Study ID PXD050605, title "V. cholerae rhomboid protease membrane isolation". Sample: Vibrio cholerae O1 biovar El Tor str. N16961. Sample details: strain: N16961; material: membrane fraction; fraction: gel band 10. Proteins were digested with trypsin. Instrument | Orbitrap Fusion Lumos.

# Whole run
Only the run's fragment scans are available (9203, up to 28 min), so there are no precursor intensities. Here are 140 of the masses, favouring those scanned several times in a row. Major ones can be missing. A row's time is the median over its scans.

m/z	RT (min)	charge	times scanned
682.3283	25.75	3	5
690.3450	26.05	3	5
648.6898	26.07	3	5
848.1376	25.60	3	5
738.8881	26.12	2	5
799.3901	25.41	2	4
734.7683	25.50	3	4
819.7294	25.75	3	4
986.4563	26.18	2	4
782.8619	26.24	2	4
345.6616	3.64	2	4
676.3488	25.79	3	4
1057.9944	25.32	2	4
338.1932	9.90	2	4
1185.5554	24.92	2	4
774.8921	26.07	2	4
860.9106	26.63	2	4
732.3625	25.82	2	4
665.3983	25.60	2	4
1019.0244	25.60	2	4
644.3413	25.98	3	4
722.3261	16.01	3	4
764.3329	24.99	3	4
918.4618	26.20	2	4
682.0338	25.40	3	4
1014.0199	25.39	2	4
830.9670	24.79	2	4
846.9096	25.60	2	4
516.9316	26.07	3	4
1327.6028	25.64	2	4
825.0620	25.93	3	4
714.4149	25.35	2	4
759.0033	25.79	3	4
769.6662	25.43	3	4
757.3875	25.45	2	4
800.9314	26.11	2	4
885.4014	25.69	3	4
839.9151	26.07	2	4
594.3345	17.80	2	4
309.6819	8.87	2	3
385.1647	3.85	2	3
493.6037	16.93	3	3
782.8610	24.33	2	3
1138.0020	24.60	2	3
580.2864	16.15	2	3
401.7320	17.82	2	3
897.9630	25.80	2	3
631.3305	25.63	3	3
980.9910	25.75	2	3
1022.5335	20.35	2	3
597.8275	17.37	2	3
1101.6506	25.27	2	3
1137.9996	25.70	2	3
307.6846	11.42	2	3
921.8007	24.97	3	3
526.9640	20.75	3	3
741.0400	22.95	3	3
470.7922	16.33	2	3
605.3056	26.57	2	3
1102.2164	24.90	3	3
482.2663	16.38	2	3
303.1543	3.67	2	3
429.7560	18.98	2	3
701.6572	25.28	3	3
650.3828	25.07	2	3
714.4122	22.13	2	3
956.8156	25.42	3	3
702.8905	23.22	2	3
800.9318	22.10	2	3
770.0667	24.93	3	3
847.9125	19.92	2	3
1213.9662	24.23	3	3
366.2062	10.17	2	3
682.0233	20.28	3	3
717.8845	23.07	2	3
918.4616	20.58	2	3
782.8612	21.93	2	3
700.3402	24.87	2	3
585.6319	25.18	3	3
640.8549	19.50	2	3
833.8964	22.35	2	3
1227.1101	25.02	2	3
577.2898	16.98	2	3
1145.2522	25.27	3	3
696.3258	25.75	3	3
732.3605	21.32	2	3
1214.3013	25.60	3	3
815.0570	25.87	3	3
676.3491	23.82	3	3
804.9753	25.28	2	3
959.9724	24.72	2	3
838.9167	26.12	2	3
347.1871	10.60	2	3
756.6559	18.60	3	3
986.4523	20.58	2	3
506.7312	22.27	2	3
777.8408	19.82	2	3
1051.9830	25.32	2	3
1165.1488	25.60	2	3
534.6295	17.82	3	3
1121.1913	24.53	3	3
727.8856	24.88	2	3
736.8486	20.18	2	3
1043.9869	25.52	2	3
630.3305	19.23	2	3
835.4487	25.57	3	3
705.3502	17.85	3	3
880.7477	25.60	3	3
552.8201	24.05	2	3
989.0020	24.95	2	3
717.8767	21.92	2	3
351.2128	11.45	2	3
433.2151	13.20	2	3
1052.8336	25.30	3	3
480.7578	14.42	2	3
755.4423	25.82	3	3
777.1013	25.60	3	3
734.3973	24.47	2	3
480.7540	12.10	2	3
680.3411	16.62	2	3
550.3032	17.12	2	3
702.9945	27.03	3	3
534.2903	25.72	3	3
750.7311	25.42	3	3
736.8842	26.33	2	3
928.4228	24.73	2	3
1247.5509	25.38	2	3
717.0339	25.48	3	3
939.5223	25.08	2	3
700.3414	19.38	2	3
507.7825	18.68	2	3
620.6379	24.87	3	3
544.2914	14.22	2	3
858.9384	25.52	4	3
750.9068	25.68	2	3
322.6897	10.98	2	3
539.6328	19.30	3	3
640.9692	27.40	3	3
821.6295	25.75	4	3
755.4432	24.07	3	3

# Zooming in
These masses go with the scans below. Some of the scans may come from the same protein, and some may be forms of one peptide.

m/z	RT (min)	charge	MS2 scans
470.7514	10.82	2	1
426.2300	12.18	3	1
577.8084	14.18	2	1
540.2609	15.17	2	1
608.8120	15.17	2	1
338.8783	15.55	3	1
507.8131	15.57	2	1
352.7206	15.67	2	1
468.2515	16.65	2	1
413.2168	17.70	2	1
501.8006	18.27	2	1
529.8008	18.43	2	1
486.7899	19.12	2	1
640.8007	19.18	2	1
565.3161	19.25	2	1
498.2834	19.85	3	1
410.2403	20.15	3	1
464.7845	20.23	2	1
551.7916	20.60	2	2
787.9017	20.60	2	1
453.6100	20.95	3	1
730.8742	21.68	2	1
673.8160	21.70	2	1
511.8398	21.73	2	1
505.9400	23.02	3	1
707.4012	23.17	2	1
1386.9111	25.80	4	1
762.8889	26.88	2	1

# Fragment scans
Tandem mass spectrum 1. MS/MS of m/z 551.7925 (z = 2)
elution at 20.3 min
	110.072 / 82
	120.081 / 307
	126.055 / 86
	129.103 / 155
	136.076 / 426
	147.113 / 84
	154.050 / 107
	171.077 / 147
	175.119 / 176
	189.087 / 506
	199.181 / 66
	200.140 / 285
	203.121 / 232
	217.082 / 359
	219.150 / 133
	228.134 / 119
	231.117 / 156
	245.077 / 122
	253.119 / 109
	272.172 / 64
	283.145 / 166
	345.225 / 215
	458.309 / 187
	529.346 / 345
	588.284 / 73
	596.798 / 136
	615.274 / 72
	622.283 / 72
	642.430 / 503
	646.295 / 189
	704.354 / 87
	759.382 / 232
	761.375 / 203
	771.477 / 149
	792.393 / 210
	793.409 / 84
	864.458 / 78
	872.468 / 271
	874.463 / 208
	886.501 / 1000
Rank 1: MVIIEMNPR, probability 0.99
From: Carbamoyl phosphate synthase large chain (carB, Q9KPH9)
Fragment ions: y_7 (872.468) | y_6 (759.382) | a_2 (203.121) | y_5 (646.295) | y_1 (175.119) | b_2 (231.117) | y_2 (272.172)

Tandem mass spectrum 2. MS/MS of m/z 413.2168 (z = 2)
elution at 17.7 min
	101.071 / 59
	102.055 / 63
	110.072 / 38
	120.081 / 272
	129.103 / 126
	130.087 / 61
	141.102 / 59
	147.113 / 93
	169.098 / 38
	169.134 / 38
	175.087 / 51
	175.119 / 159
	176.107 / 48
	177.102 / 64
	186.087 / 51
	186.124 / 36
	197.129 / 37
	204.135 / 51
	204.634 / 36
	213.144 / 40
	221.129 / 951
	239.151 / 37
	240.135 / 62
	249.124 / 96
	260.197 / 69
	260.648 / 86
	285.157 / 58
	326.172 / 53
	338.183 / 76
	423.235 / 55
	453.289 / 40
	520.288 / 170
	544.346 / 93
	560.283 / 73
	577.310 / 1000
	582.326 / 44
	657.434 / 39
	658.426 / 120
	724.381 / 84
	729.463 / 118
Rank 1: no reliable match

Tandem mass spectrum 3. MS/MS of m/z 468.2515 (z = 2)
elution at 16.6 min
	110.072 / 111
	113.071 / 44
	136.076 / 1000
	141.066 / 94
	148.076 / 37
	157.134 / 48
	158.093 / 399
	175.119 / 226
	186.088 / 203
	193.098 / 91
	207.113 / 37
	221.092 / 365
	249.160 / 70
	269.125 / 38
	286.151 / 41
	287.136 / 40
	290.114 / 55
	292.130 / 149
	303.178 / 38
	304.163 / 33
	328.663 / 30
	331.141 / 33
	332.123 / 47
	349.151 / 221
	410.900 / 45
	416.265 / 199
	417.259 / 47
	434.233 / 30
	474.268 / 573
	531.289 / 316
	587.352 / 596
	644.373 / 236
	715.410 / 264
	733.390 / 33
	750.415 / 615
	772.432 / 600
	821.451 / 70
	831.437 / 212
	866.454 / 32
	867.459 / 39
Rank 1: YGALDIQR, probability 0.99
From: histidine kinase (VC_0622, Q9KUA1)
Fragment ions: Y immonium (136.076) | y_7 (772.432) | y_1-17 (158.093) | b_2 (221.092) | y_4 (531.289) | y_6 (715.410) | y_5 (644.373) | y_1 (175.119) | y_3 (416.265) | b_3 (292.130) | a_2 (193.098) | y_2-17 (286.151) | y_2 (303.178)
Likely also present: NAYLGIER/2 at m/z 468.25, with b_2 (186.088) | y_2 (304.163) | b_3 (349.151) | y_4 (474.268) | y_5 (587.352) | y_6 (750.415) | y_7 (821.451)

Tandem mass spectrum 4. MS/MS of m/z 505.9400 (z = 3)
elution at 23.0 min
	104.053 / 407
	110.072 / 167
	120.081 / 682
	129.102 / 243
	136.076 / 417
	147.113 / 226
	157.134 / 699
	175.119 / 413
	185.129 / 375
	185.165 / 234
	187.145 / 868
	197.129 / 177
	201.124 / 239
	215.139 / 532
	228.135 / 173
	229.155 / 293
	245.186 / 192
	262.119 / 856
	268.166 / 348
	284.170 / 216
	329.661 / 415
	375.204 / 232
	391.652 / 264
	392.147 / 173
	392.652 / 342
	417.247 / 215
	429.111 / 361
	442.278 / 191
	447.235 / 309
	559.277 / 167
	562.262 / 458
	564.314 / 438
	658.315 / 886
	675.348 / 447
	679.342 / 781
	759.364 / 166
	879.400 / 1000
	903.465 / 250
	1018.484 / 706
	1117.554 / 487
Rank 1: LATLVDDLLDYHK, probability 0.99
From: histidine kinase (VC_0622, Q9KUA1)
Fragment ions: y_5-17 (658.315) | TL-28 internal (187.145) | y_8 (1018.484) | a_2 (157.134) | TL internal (215.139) | y_9 (1117.554) | y_4 (562.262) | y_5 (675.348) | Y immonium (136.076) | y_5-17^2 (329.661) | b_2 (185.129) | b_3-18 (268.166) | y_3 (447.235) | y_7 (903.465) | y_1-18 (129.102) | y_1 (147.113) | y_2 (284.170) | TL-18 internal (197.129) | H immonium (110.072) | y_9^2 (559.277)

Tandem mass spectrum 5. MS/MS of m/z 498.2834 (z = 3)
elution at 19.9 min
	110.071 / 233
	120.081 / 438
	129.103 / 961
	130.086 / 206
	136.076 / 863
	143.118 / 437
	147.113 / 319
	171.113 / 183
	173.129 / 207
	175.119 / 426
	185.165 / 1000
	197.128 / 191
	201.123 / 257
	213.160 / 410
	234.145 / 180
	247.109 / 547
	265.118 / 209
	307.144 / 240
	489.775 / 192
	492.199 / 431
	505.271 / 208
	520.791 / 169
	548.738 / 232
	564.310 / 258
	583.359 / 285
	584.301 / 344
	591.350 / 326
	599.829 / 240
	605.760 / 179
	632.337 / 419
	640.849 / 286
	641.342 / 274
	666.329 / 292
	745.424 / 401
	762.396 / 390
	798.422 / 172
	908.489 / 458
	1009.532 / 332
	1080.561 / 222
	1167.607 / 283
Rank 1: IVISATYIDDKVR, probability 0.99
From: histidine kinase (VC_0622, Q9KUA1)
Fragment ions: a_2 (185.165) | Y immonium (136.076) | TY-18 internal (247.109) | y_7 (908.489) | y_1 (175.119) | y_5 (632.337) | b_2 (213.160) | y_6 (745.424) | y_10^2 (584.301) | y_8 (1009.532) | y_11^2 (640.849) | y_10 (1167.607) | IS internal (201.123) | y_9 (1080.561) | TY internal (265.118) | y_8^2 (505.271) | IS-28 internal (173.129)

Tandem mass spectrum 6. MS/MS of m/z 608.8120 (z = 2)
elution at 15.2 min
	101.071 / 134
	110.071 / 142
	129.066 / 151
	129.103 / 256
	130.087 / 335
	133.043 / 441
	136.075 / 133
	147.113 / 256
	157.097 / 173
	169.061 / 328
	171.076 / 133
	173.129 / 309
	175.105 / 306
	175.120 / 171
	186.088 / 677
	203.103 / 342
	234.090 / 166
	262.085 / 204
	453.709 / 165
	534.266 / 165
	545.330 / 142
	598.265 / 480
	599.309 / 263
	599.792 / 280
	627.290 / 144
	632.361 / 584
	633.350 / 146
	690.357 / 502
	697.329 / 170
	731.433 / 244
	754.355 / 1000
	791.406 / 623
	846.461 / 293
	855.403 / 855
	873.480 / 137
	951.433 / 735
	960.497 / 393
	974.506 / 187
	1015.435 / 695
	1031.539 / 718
Rank 1: unassigned
Seems to contain ions of: TTC[Carbamidomethyl]TGVEM[Oxidation]FR/2 at m/z 609.27, with y_1 (175.120) | b_2 (203.103) | y_4 (598.265) | y_5 (697.329) | y_6 (754.355) | y_7 (855.403) | y_8 (1015.435)

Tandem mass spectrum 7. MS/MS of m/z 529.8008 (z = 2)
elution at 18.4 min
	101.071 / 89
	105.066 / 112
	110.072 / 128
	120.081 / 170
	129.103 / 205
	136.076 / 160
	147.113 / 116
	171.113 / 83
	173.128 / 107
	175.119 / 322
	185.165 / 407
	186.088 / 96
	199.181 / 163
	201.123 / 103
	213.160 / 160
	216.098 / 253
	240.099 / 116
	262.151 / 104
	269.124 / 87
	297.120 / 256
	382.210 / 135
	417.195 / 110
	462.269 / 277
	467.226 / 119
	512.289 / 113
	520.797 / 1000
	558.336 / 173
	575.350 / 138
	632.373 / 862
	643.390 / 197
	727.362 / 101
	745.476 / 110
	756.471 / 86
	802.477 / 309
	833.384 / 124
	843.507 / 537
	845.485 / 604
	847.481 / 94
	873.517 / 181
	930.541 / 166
Rank 1: QGAGLGLSISR, probability 0.99
From: histidine kinase (VC_0622, Q9KUA1)
Fragment ions: p-18^2 (520.797) | y_6 (632.373) | y_1 (175.119) | y_8 (802.477) | y_4 (462.269) | b_4-17 (297.120) | y_9 (873.517) | y_10 (930.541) | y_5 (575.350) | b_6-17 (467.226) | b_3-17 (240.099) | LS-28 internal (173.128) | y_2 (262.151) | LS internal (201.123) | b_2 (186.088) | a_1 (101.071) | GL internal (171.113)

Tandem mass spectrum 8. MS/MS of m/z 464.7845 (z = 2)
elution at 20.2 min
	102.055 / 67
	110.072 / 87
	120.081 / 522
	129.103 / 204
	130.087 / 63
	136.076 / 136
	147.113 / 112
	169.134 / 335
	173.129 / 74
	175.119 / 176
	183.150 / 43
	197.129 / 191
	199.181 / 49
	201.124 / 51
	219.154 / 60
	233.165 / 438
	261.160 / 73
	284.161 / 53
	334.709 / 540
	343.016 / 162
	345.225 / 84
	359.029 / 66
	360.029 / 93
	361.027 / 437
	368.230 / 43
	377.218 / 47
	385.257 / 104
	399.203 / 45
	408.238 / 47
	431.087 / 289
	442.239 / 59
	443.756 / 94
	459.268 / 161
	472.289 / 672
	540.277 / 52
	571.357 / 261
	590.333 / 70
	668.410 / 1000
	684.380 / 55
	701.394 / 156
Rank 1: FLPVSPIR, probability 0.99
From: RNA polymerase-associated protein RapA (rapA, Q9KP70)
Fragment ions: y_6 (668.410) | y_4 (472.289) | y_6^2 (334.709) | F immonium (120.081) | a_2 (233.165) | PV-28 internal (169.134) | y_5 (571.357) | PV internal (197.129) | y_1 (175.119) | y_3 (385.257) | b_2 (261.160) | PVS internal (284.161) | y_3-17 (368.230)
Likely also present: VKGGFTVELNGIR/3 at m/z 463.93, with y_3 (345.225) | y_4 (459.268) | b_6 (590.333) | y_6 (701.394)

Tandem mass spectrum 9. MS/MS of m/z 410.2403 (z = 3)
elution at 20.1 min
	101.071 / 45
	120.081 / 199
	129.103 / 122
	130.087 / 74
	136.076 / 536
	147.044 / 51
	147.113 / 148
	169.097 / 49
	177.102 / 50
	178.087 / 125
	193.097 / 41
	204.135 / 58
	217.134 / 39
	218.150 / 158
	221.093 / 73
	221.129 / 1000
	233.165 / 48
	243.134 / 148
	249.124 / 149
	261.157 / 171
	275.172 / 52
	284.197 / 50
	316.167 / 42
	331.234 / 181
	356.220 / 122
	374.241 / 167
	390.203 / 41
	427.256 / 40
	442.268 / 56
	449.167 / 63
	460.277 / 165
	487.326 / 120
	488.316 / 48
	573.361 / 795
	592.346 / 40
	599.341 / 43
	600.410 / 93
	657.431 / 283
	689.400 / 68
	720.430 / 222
Rank 1: IAAANVPAFVAGK, probability 0.99
From: DNA-binding protein HU-alpha (hupA, Q9KV83)
Fragment ions: F immonium (120.081) | y_5^2 (261.157) | y_4 (374.241) | y_1 (147.113) | y_1-18 (129.103) | y_1-17 (130.087) | y_7 (689.400) | y_2 (204.135) | y_3 (275.172) | y_6 (592.346)

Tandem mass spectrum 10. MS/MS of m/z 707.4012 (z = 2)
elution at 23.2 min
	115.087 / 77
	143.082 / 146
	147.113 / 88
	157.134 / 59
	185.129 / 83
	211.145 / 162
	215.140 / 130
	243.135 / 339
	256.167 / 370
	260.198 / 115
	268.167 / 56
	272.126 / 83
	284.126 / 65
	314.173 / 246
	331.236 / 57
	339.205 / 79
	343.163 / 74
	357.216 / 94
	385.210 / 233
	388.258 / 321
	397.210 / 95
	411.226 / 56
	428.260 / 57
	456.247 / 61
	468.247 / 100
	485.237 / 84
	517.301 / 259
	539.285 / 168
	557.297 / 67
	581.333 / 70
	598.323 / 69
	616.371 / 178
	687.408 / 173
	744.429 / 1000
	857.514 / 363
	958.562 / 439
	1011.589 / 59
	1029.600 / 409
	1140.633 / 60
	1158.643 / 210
Rank 1: AALEATLGAVEGALK, probability 0.99
From: DNA-binding protein HU-alpha (hupA, Q9KV83)
Fragment ions: y_8 (744.429) | y_10 (958.562) | y_11 (1029.600) | b_3 (256.167) | y_9 (857.514) | LE internal (243.135) | y_4 (388.258) | y_5 (517.301) | ALE internal (314.173) | b_4 (385.210) | y_12 (1158.643) | y_6 (616.371) | y_7 (687.408) | b_6-18 (539.285) | b_2 (143.082) | TL internal (215.140) | y_2 (260.198) | a_4 (357.216) | y_1 (147.113) | AL internal (185.129) | a_2 (115.087) | b_6 (557.297) | b_5 (456.247) | y_12-18 (1140.633) | y_11-18 (1011.589) | AL-28 internal (157.134) | y_3 (331.236)

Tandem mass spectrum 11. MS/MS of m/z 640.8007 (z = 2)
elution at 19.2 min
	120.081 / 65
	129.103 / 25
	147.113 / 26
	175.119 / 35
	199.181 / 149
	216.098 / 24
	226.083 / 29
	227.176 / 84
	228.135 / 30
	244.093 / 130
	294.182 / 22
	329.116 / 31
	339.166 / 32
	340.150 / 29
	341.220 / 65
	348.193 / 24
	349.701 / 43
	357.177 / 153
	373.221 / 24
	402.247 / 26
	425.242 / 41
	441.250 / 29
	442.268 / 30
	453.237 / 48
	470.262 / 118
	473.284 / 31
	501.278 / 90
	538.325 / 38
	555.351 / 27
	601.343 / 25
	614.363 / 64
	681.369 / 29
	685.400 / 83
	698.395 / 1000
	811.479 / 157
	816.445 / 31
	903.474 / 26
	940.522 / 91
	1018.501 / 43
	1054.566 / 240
Rank 1: FDDSMALGAPTR, probability 0.90
From: Phosphatidylserine decarboxylase proenzyme (psd, Q9KV19)
Fragment ions: y_5 (501.278) | y_7 (685.400) | F immonium (120.081) | y_6 (614.363) | y_10 (1018.501) | y_1 (175.119) | y_8 (816.445) | y_9 (903.474) | y_3 (373.221)
Likely also present: LLNELPQAGVAR/2 at m/z 640.87, with b_2 (227.176) | b_3 (341.220) | y_4 (402.247) | b_4 (470.262) | y_5 (473.284) | y_6 (601.343) | y_7 (698.395) | y_8 (811.479) | y_9 (940.522) | y_10 (1054.566)

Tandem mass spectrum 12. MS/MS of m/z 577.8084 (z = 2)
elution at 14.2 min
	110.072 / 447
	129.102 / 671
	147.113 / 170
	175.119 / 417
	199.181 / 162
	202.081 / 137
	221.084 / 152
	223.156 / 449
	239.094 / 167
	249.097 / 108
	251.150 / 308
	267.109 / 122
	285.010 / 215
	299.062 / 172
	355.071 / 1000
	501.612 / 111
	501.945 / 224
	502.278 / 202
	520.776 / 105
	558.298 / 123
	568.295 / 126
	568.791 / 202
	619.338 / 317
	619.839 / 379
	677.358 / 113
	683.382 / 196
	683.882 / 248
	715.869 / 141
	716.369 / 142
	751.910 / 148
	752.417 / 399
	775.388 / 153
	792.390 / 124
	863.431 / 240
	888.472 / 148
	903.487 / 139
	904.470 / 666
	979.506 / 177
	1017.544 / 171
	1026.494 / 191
Rank 1: HIAQVGTLC[Carbamidomethyl]R, probability 0.90
From: diguanylate cyclase (VC_2224, Q9KPY8)
Fragment ions: y_8 (904.470) | a_2 (223.156) | H immonium (110.072) | y_1 (175.119) | b_2 (251.150) | y_9 (1017.544)

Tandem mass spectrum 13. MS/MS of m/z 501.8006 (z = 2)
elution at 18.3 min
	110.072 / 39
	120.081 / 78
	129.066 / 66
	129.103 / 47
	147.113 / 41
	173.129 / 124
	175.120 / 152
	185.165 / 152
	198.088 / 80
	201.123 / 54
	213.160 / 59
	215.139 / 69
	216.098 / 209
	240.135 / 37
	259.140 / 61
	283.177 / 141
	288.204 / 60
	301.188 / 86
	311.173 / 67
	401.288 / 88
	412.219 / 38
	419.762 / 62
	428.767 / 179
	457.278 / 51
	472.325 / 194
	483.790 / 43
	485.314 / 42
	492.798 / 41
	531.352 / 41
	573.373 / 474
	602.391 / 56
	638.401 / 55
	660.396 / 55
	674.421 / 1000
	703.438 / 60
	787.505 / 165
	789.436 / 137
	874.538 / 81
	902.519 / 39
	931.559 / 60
Rank 1: AGSLTTAIIR, probability 0.99
From: Phosphatidylserine decarboxylase proenzyme (psd, Q9KV19)
Fragment ions: y_6 (674.421) | y_5 (573.373) | b_3 (216.098) | y_4 (472.325) | y_8-18^2 (428.767) | y_7 (787.505) | y_1 (175.120) | SL-28 internal (173.129) | y_3 (401.288) | y_8 (874.538) | b_3-18 (198.088) | LT internal (215.139) | b_4-18 (311.173) | b_2 (129.066) | y_9 (931.559) | y_2 (288.204) | SL internal (201.123) | y_9-18^2 (457.278) | p-18^2 (492.798) | b_5-18 (412.219)

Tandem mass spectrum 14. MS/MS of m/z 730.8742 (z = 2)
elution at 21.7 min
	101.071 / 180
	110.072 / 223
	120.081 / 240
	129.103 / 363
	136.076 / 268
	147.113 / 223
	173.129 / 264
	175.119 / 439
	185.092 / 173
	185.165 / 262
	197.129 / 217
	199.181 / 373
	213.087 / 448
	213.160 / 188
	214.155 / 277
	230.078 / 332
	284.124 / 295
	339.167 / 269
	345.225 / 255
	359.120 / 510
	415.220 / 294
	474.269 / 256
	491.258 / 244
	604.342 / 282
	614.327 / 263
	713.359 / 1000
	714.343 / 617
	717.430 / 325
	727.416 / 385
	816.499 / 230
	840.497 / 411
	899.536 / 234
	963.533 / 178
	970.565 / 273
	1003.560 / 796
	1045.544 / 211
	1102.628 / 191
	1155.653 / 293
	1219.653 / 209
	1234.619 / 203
Rank 1: DNEVYLIEVNPR, probability 0.99
From: Carbamoyl phosphate synthase large chain (carB, Q9KPH9)
Fragment ions: y_8 (1003.560) | b_3 (359.120) | y_1 (175.119) | y_7 (840.497) | y_6 (727.416) | b_2 (230.078) | Y immonium (136.076) | y_5 (614.327) | y_9 (1102.628)

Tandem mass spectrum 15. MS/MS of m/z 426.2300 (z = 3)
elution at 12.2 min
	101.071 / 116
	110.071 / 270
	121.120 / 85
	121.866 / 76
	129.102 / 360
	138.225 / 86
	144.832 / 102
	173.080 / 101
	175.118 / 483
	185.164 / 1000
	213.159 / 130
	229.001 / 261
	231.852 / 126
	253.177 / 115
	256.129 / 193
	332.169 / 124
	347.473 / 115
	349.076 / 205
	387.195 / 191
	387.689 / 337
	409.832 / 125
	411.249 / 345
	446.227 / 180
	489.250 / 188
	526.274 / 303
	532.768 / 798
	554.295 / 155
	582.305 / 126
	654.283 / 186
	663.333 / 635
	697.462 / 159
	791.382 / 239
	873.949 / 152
Rank 1: LVSSVQHDVHR, probability 0.99
From: RNA polymerase-associated protein RapA (rapA, Q9KP70)
Fragment ions: a_2 (185.164) | y_9^2 (532.768) | y_5 (663.333) | y_1 (175.118) | y_3 (411.249) | y_6-17^2 (387.689) | y_4 (526.274) | H immonium (110.071) | y_6 (791.382) | y_6-18^2 (387.195) | y_8^2 (489.250) | b_2 (213.159) | y_10^2 (582.305) | y_5^2 (332.169) | Q immonium (101.071)

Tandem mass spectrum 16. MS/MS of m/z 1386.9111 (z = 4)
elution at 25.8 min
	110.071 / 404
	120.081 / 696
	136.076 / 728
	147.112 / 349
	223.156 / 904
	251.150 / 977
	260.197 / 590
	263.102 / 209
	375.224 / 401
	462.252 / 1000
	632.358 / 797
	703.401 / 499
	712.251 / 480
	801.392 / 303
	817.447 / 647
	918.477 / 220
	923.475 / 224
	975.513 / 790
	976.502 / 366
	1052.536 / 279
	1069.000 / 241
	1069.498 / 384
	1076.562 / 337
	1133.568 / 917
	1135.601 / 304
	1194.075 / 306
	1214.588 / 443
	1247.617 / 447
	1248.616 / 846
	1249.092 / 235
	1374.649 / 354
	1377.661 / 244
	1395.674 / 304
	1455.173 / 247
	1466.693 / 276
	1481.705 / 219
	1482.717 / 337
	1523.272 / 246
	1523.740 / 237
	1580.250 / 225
Rank 1: no reliable match

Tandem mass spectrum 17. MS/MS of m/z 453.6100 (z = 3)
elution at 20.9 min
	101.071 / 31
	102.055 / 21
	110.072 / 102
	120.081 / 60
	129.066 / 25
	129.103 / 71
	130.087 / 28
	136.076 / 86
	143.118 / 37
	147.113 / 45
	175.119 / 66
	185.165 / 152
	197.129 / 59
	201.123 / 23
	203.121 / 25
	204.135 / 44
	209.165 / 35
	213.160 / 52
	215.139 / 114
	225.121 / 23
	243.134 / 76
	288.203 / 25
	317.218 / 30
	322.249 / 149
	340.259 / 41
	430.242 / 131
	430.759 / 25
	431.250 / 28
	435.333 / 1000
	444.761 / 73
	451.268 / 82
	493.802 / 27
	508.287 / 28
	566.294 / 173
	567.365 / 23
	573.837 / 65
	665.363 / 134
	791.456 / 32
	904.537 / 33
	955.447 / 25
Rank 1: LVLELSHHLLGK, probability 0.99
From: histidine kinase (VC_0622, Q9KUA1)
Fragment ions: a_2 (185.165) | H immonium (110.072) | y_1-18 (129.103) | y_10^2 (573.837) | b_2 (213.160) | y_1 (147.113) | y_2 (204.135) | y_8 (904.537) | y_7 (791.456) | y_3 (317.218) | y_9-18^2 (508.287) | y_1-17 (130.087) | y_5 (567.365) | E immonium (102.055)

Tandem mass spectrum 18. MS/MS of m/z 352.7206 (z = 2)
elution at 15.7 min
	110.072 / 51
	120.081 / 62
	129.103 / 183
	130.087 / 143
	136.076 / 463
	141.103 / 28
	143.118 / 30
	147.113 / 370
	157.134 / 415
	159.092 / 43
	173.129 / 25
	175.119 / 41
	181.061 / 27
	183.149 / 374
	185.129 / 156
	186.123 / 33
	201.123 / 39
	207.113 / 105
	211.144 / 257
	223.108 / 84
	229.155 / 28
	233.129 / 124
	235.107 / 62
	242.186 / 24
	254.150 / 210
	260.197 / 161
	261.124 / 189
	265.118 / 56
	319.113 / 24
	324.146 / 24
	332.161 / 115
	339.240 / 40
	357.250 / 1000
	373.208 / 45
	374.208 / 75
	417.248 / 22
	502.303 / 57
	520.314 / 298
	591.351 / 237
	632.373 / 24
Rank 1: none found

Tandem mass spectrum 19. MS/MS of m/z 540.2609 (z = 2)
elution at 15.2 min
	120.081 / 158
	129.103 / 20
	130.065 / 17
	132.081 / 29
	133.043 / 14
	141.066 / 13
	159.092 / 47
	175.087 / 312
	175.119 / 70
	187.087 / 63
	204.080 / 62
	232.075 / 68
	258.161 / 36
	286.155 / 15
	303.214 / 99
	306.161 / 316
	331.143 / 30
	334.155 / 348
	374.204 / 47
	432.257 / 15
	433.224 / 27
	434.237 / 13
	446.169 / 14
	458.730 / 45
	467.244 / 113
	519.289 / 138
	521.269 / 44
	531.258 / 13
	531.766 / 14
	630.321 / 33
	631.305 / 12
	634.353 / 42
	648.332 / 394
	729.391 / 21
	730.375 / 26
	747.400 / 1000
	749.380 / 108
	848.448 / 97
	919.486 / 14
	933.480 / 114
Rank 1: C[Carbamidomethyl]AVDLSSATR, probability 0.99
From: histidine kinase (VC_0622, Q9KUA1)
Fragment ions: y_7 (749.380) | y_8 (848.448) | y_1 (175.119) | b_2 (232.075) | a_2 (204.080) | y_5 (521.269) | y_6 (634.353) | b_3 (331.143) | y_9 (919.486) | b_4 (446.169) | a_1 (133.043) | y_4 (434.237) | p-18^2 (531.258)
Likely also present: FWVESEKR/2 at m/z 540.78, with y_2 (303.214) | b_2 (334.155) | y_3 (432.257) | b_3 (433.224) | y_4 (519.289) | y_5 (648.332) | y_6 (747.400) | y_7 (933.480)

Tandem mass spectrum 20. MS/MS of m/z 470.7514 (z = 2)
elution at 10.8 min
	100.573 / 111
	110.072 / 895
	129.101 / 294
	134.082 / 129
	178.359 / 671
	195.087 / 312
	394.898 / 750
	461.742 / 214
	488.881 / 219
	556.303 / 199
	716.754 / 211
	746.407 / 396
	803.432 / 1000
Rank 1: HGSTQALAR, probability 0.90
From: Trp repressor-binding protein (VC_2166, Q9KQ38)
Fragment ions: y_8 (803.432) | H immonium (110.072) | y_7 (746.407) | b_2 (195.087) | p-18^2 (461.742)

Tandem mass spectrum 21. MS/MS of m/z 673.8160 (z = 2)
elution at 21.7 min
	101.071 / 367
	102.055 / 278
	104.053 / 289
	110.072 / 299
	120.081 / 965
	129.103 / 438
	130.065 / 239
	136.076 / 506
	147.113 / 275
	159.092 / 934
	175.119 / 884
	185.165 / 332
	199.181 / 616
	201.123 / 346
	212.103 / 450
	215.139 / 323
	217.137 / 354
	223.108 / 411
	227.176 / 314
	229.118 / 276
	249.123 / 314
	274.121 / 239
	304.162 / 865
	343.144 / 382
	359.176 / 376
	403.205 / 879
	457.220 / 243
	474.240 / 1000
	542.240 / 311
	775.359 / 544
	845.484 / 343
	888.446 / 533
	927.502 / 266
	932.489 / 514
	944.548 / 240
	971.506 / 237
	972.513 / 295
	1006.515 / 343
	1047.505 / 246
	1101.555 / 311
Rank 1: FETGM[Oxidation]AWLYGR, probability 0.60; another sequence or form, probability 0.40
From: Sel1 repeat family protein (VC_A1026, Q9KKS4), if the peptide is right
Fragment ions: F immonium (120.081) | W immonium (159.092) | y_1 (175.119) | Y immonium (136.076) | y_9-64 (1006.515) | a_2 (249.123) | M immonium (104.053) | E immonium (102.055)
Likely also present: IMNVLGDAIDER/2 at m/z 673.34, with y_2 (304.162) | b_3 (359.176) | y_7 (775.359) | y_8 (888.446) | b_9 (927.502) | y_10 (1101.555)

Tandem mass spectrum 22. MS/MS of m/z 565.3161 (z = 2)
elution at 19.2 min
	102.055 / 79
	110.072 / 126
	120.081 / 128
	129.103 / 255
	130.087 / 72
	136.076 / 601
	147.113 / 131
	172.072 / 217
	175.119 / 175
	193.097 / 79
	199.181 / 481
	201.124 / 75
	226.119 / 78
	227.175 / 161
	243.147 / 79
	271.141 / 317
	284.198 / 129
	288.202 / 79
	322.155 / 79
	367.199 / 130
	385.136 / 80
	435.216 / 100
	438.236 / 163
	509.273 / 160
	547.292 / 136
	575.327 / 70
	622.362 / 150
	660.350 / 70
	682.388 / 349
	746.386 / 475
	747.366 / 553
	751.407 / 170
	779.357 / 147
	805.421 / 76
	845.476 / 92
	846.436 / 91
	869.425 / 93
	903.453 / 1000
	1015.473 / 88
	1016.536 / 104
Rank 1: LLGVSENEIR, probability 0.99
From: Carbamoyl phosphate synthase large chain (carB, Q9KPH9)
Fragment ions: y_8 (903.453) | y_6 (747.366) | a_2 (199.181) | y_1 (175.119) | b_2 (227.175) | b_3 (284.198) | y_9 (1016.536) | y_7 (846.436) | y_5-17^2 (322.155) | E immonium (102.055) | y_2 (288.202)

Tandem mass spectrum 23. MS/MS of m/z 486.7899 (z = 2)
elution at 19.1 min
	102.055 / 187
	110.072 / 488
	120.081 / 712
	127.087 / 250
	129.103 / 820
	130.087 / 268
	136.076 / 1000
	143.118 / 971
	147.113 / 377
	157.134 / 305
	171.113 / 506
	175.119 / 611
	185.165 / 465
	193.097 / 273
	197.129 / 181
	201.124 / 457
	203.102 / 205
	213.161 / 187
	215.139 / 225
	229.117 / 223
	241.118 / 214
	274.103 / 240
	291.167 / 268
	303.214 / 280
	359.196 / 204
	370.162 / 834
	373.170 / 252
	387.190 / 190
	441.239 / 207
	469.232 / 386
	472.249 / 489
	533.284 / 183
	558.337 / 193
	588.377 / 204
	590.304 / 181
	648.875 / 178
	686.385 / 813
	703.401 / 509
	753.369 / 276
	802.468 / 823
Rank 1: AVVDLALSGK, probability 0.99
From: histidine kinase (VC_0622, Q9KUA1)
Fragment ions: a_2 (143.118) | y_8 (802.468) | y_1-18 (129.103) | y_7 (703.401) | b_2 (171.113) | y_1 (147.113) | y_1-17 (130.087) | y_3 (291.167) | y_6 (588.377)

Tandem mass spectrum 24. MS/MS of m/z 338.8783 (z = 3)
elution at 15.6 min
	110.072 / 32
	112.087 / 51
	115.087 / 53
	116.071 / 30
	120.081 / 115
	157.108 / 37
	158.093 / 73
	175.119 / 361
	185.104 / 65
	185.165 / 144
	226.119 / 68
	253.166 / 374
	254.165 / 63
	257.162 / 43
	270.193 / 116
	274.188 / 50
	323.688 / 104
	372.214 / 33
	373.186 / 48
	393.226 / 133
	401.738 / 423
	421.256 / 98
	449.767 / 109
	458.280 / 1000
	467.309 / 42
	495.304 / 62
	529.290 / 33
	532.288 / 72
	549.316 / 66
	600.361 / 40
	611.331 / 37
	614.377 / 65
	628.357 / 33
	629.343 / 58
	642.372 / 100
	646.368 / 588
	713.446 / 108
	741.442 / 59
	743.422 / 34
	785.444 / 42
Rank 1: VIRPQFVR, probability 0.99
From: DUF3379 domain-containing protein (VC_1044, Q9KT61)
Fragment ions: y_7^2 (458.280) | y_5 (646.368) | y_6^2 (401.738) | y_1 (175.119) | a_2 (185.165) | y_6-17^2 (393.226) | IR internal (270.193) | F immonium (120.081) | y_7-17^2 (449.767) | a_6 (713.446) | y_5^2 (323.688) | y_3 (421.256) | y_1-17 (158.093) | y_4-17 (532.288) | PQ internal (226.119) | y_4 (549.316) | IRPQ internal (495.304) | b_6 (741.442) | y_5-17 (629.343) | R-17 immonium (112.087) | y_2 (274.188) | PQF internal (373.186) | y_2-17 (257.162) | y_6-17 (785.444) | y_1-18 (157.108) | RPQF internal (529.290)

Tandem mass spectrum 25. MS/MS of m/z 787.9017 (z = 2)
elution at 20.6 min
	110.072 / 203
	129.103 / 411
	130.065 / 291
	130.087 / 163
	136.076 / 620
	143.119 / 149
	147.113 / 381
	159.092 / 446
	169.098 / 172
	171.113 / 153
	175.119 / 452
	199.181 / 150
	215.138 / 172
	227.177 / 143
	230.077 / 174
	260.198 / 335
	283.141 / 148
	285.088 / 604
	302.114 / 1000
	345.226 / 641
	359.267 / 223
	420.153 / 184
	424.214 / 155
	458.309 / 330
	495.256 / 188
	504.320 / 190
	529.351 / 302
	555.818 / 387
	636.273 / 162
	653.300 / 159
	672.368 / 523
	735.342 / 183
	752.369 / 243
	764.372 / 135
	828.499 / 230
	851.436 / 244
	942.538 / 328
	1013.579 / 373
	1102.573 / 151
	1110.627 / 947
Rank 1: WDYPANGNQAVVLK, probability 0.99
From: Phosphatidylserine decarboxylase proenzyme (psd, Q9KV19)
Fragment ions: b_2 (302.114) | y_11 (1110.627) | Y immonium (136.076) | W immonium (159.092) | y_1-18 (129.103) | y_11^2 (555.818) | y_1 (147.113) | y_10 (1013.579) | y_2 (260.198) | y_9 (942.538) | y_8 (828.499) | y_3 (359.267) | PA internal (169.098) | y_1-17 (130.087) | AV internal (171.113) | AV-28 internal (143.119) | PAN internal (283.141)

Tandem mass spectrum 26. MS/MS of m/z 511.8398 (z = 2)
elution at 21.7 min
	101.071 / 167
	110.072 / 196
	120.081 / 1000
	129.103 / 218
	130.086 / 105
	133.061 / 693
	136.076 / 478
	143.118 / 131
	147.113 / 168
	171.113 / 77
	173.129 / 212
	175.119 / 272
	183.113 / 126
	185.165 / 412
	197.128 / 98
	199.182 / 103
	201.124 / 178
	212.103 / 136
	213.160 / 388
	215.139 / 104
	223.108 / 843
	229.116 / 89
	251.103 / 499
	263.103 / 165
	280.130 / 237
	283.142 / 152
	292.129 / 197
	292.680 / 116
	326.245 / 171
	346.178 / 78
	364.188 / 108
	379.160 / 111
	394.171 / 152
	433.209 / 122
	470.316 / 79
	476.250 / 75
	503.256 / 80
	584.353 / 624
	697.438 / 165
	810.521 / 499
Rank 1: LVIIPQALR, probability 0.75; another sequence or form, probability 0.25
From: Amino acid ABC transporter, permease protein (VC_1361, Q9KS98), if the peptide is right
Fragment ions: y_5 (584.353) | y_7 (810.521) | a_2 (185.165) | b_2 (213.160) | y_1 (175.119) | b_3 (326.245) | Q immonium (101.071) | y_6 (697.438) | y_5^2 (292.680)

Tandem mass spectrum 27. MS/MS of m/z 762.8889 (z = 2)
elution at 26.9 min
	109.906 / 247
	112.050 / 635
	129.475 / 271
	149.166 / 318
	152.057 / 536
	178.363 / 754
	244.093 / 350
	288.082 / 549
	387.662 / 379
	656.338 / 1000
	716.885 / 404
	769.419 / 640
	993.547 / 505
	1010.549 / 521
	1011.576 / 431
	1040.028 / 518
Rank 1: DGDQVQLIGFGTFK, probability 0.90
From: DNA-binding protein HU-alpha (hupA, Q9KV83)
Fragment ions: y_6 (656.338) | y_7 (769.419) | b_3 (288.082) | y_9 (1010.549) | y_9-17 (993.547)

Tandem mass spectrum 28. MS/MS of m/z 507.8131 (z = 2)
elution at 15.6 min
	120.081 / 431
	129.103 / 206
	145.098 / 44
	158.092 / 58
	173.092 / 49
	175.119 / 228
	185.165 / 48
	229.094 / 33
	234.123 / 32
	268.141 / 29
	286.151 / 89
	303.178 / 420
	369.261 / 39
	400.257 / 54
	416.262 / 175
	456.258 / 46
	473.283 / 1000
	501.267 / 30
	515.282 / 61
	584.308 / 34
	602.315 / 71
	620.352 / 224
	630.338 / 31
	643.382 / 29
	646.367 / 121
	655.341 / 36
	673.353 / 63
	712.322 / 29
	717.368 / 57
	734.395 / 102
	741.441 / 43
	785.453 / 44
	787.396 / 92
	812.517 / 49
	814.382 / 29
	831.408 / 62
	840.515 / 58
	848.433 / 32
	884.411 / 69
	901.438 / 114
The same neutral mass as scan 24, at another charge and at about the same time. Shared peaks include scan 24's b_6, y_1 and y_5.
Rank 1: VIRPQFVR, probability 0.90
From: DUF3379 domain-containing protein (VC_1044, Q9KT61)
Fragment ions: F immonium (120.081) | y_1 (175.119) | y_5 (646.367) | b_7 (840.515) | y_1-17 (158.092) | a_7 (812.517) | a_2 (185.165) | b_6 (741.441) | b_3 (369.261)
Likely also present: ATKVDSANNFGIGAR/3 at m/z 507.60, with b_2 (173.092) | y_3 (303.178) | b_4 (400.257) | y_4 (416.262) | y_5 (473.283) | b_5 (515.282) | b_6 (602.315) | y_6 (620.352) | b_7 (673.353) | y_7 (734.395) | b_8 (787.396) | y_8 (848.433) | b_9 (901.438)

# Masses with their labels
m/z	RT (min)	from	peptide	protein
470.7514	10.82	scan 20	HGSTQALAR	Trp repressor-binding protein (Q9KQ38)
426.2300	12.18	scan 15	LVSSVQHDVHR	rapA
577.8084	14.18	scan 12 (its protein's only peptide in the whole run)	HIAQVGTLC[Carbamidomethyl]R	diguanylate cyclase (Q9KPY8) (rests on one peptide)
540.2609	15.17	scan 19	C[Carbamidomethyl]AVDLSSATR	histidine kinase (Q9KUA1)
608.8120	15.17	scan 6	unknown	-
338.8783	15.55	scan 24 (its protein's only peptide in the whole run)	VIRPQFVR	DUF3379 domain-containing protein (Q9KT61) (rests on one peptide)
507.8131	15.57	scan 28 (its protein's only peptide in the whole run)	VIRPQFVR	DUF3379 domain-containing protein (Q9KT61) (rests on one peptide)
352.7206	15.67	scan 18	unknown	-
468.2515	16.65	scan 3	YGALDIQR	histidine kinase (Q9KUA1)
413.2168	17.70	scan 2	unknown	-
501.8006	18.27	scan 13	AGSLTTAIIR	psd
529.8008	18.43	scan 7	QGAGLGLSISR	histidine kinase (Q9KUA1)
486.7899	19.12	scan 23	AVVDLALSGK	histidine kinase (Q9KUA1)
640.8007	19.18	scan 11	FDDSMALGAPTR	psd
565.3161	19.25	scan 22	LLGVSENEIR	carB
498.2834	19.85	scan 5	IVISATYIDDKVR	histidine kinase (Q9KUA1)
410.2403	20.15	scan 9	IAAANVPAFVAGK	hupA
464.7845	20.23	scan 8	FLPVSPIR	rapA
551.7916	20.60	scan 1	MVIIEMNPR	carB
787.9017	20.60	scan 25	WDYPANGNQAVVLK	psd
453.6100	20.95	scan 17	LVLELSHHLLGK	histidine kinase (Q9KUA1)
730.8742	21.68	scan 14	DNEVYLIEVNPR	carB
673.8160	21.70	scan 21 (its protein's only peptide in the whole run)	FETGM[Oxidation]AWLYGR (uncertain)	Sel1 repeat family protein (Q9KKS4), if the peptide is right (rests on one peptide)
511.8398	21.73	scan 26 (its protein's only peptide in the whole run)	LVIIPQALR (uncertain)	Amino acid ABC transporter, permease protein (Q9KS98), if the peptide is right (rests on one peptide)
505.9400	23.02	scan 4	LATLVDDLLDYHK	histidine kinase (Q9KUA1)
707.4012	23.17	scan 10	AALEATLGAVEGALK	hupA
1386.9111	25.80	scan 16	unknown	-
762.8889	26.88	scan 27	DGDQVQLIGFGTFK	hupA

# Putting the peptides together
- Scans 1, 14 and 22: 3 peptides of Carbamoyl phosphate synthase large chain (carB, Q9KPH9). These scans cover residues 295-303, 505-514 and 833-844 of its 1076 residues.
- Scans 3, 4, 5, 7, 17, 19 and 23: 7 peptides of histidine kinase (VC_0622, Q9KUA1). These scans cover residues 346-355, 559-571, 574-603, 646-658 and 692-702 of its 1177 residues.
- Scans 8 and 15: 2 peptides of RNA polymerase-associated protein RapA (rapA, Q9KP70). These scans cover residues 836-843 and 877-887 of its 969 residues.
- Scans 9, 10 and 27: 3 peptides of DNA-binding protein HU-alpha (hupA, Q9KV83). These scans cover residues 23-51 and 71-83 of its 90 residues.
- Scans 11, 13 and 25: 3 peptides of Phosphatidylserine decarboxylase proenzyme (psd, Q9KV19). These scans cover residues 29-38, 227-240 and 265-276 of its 285 residues.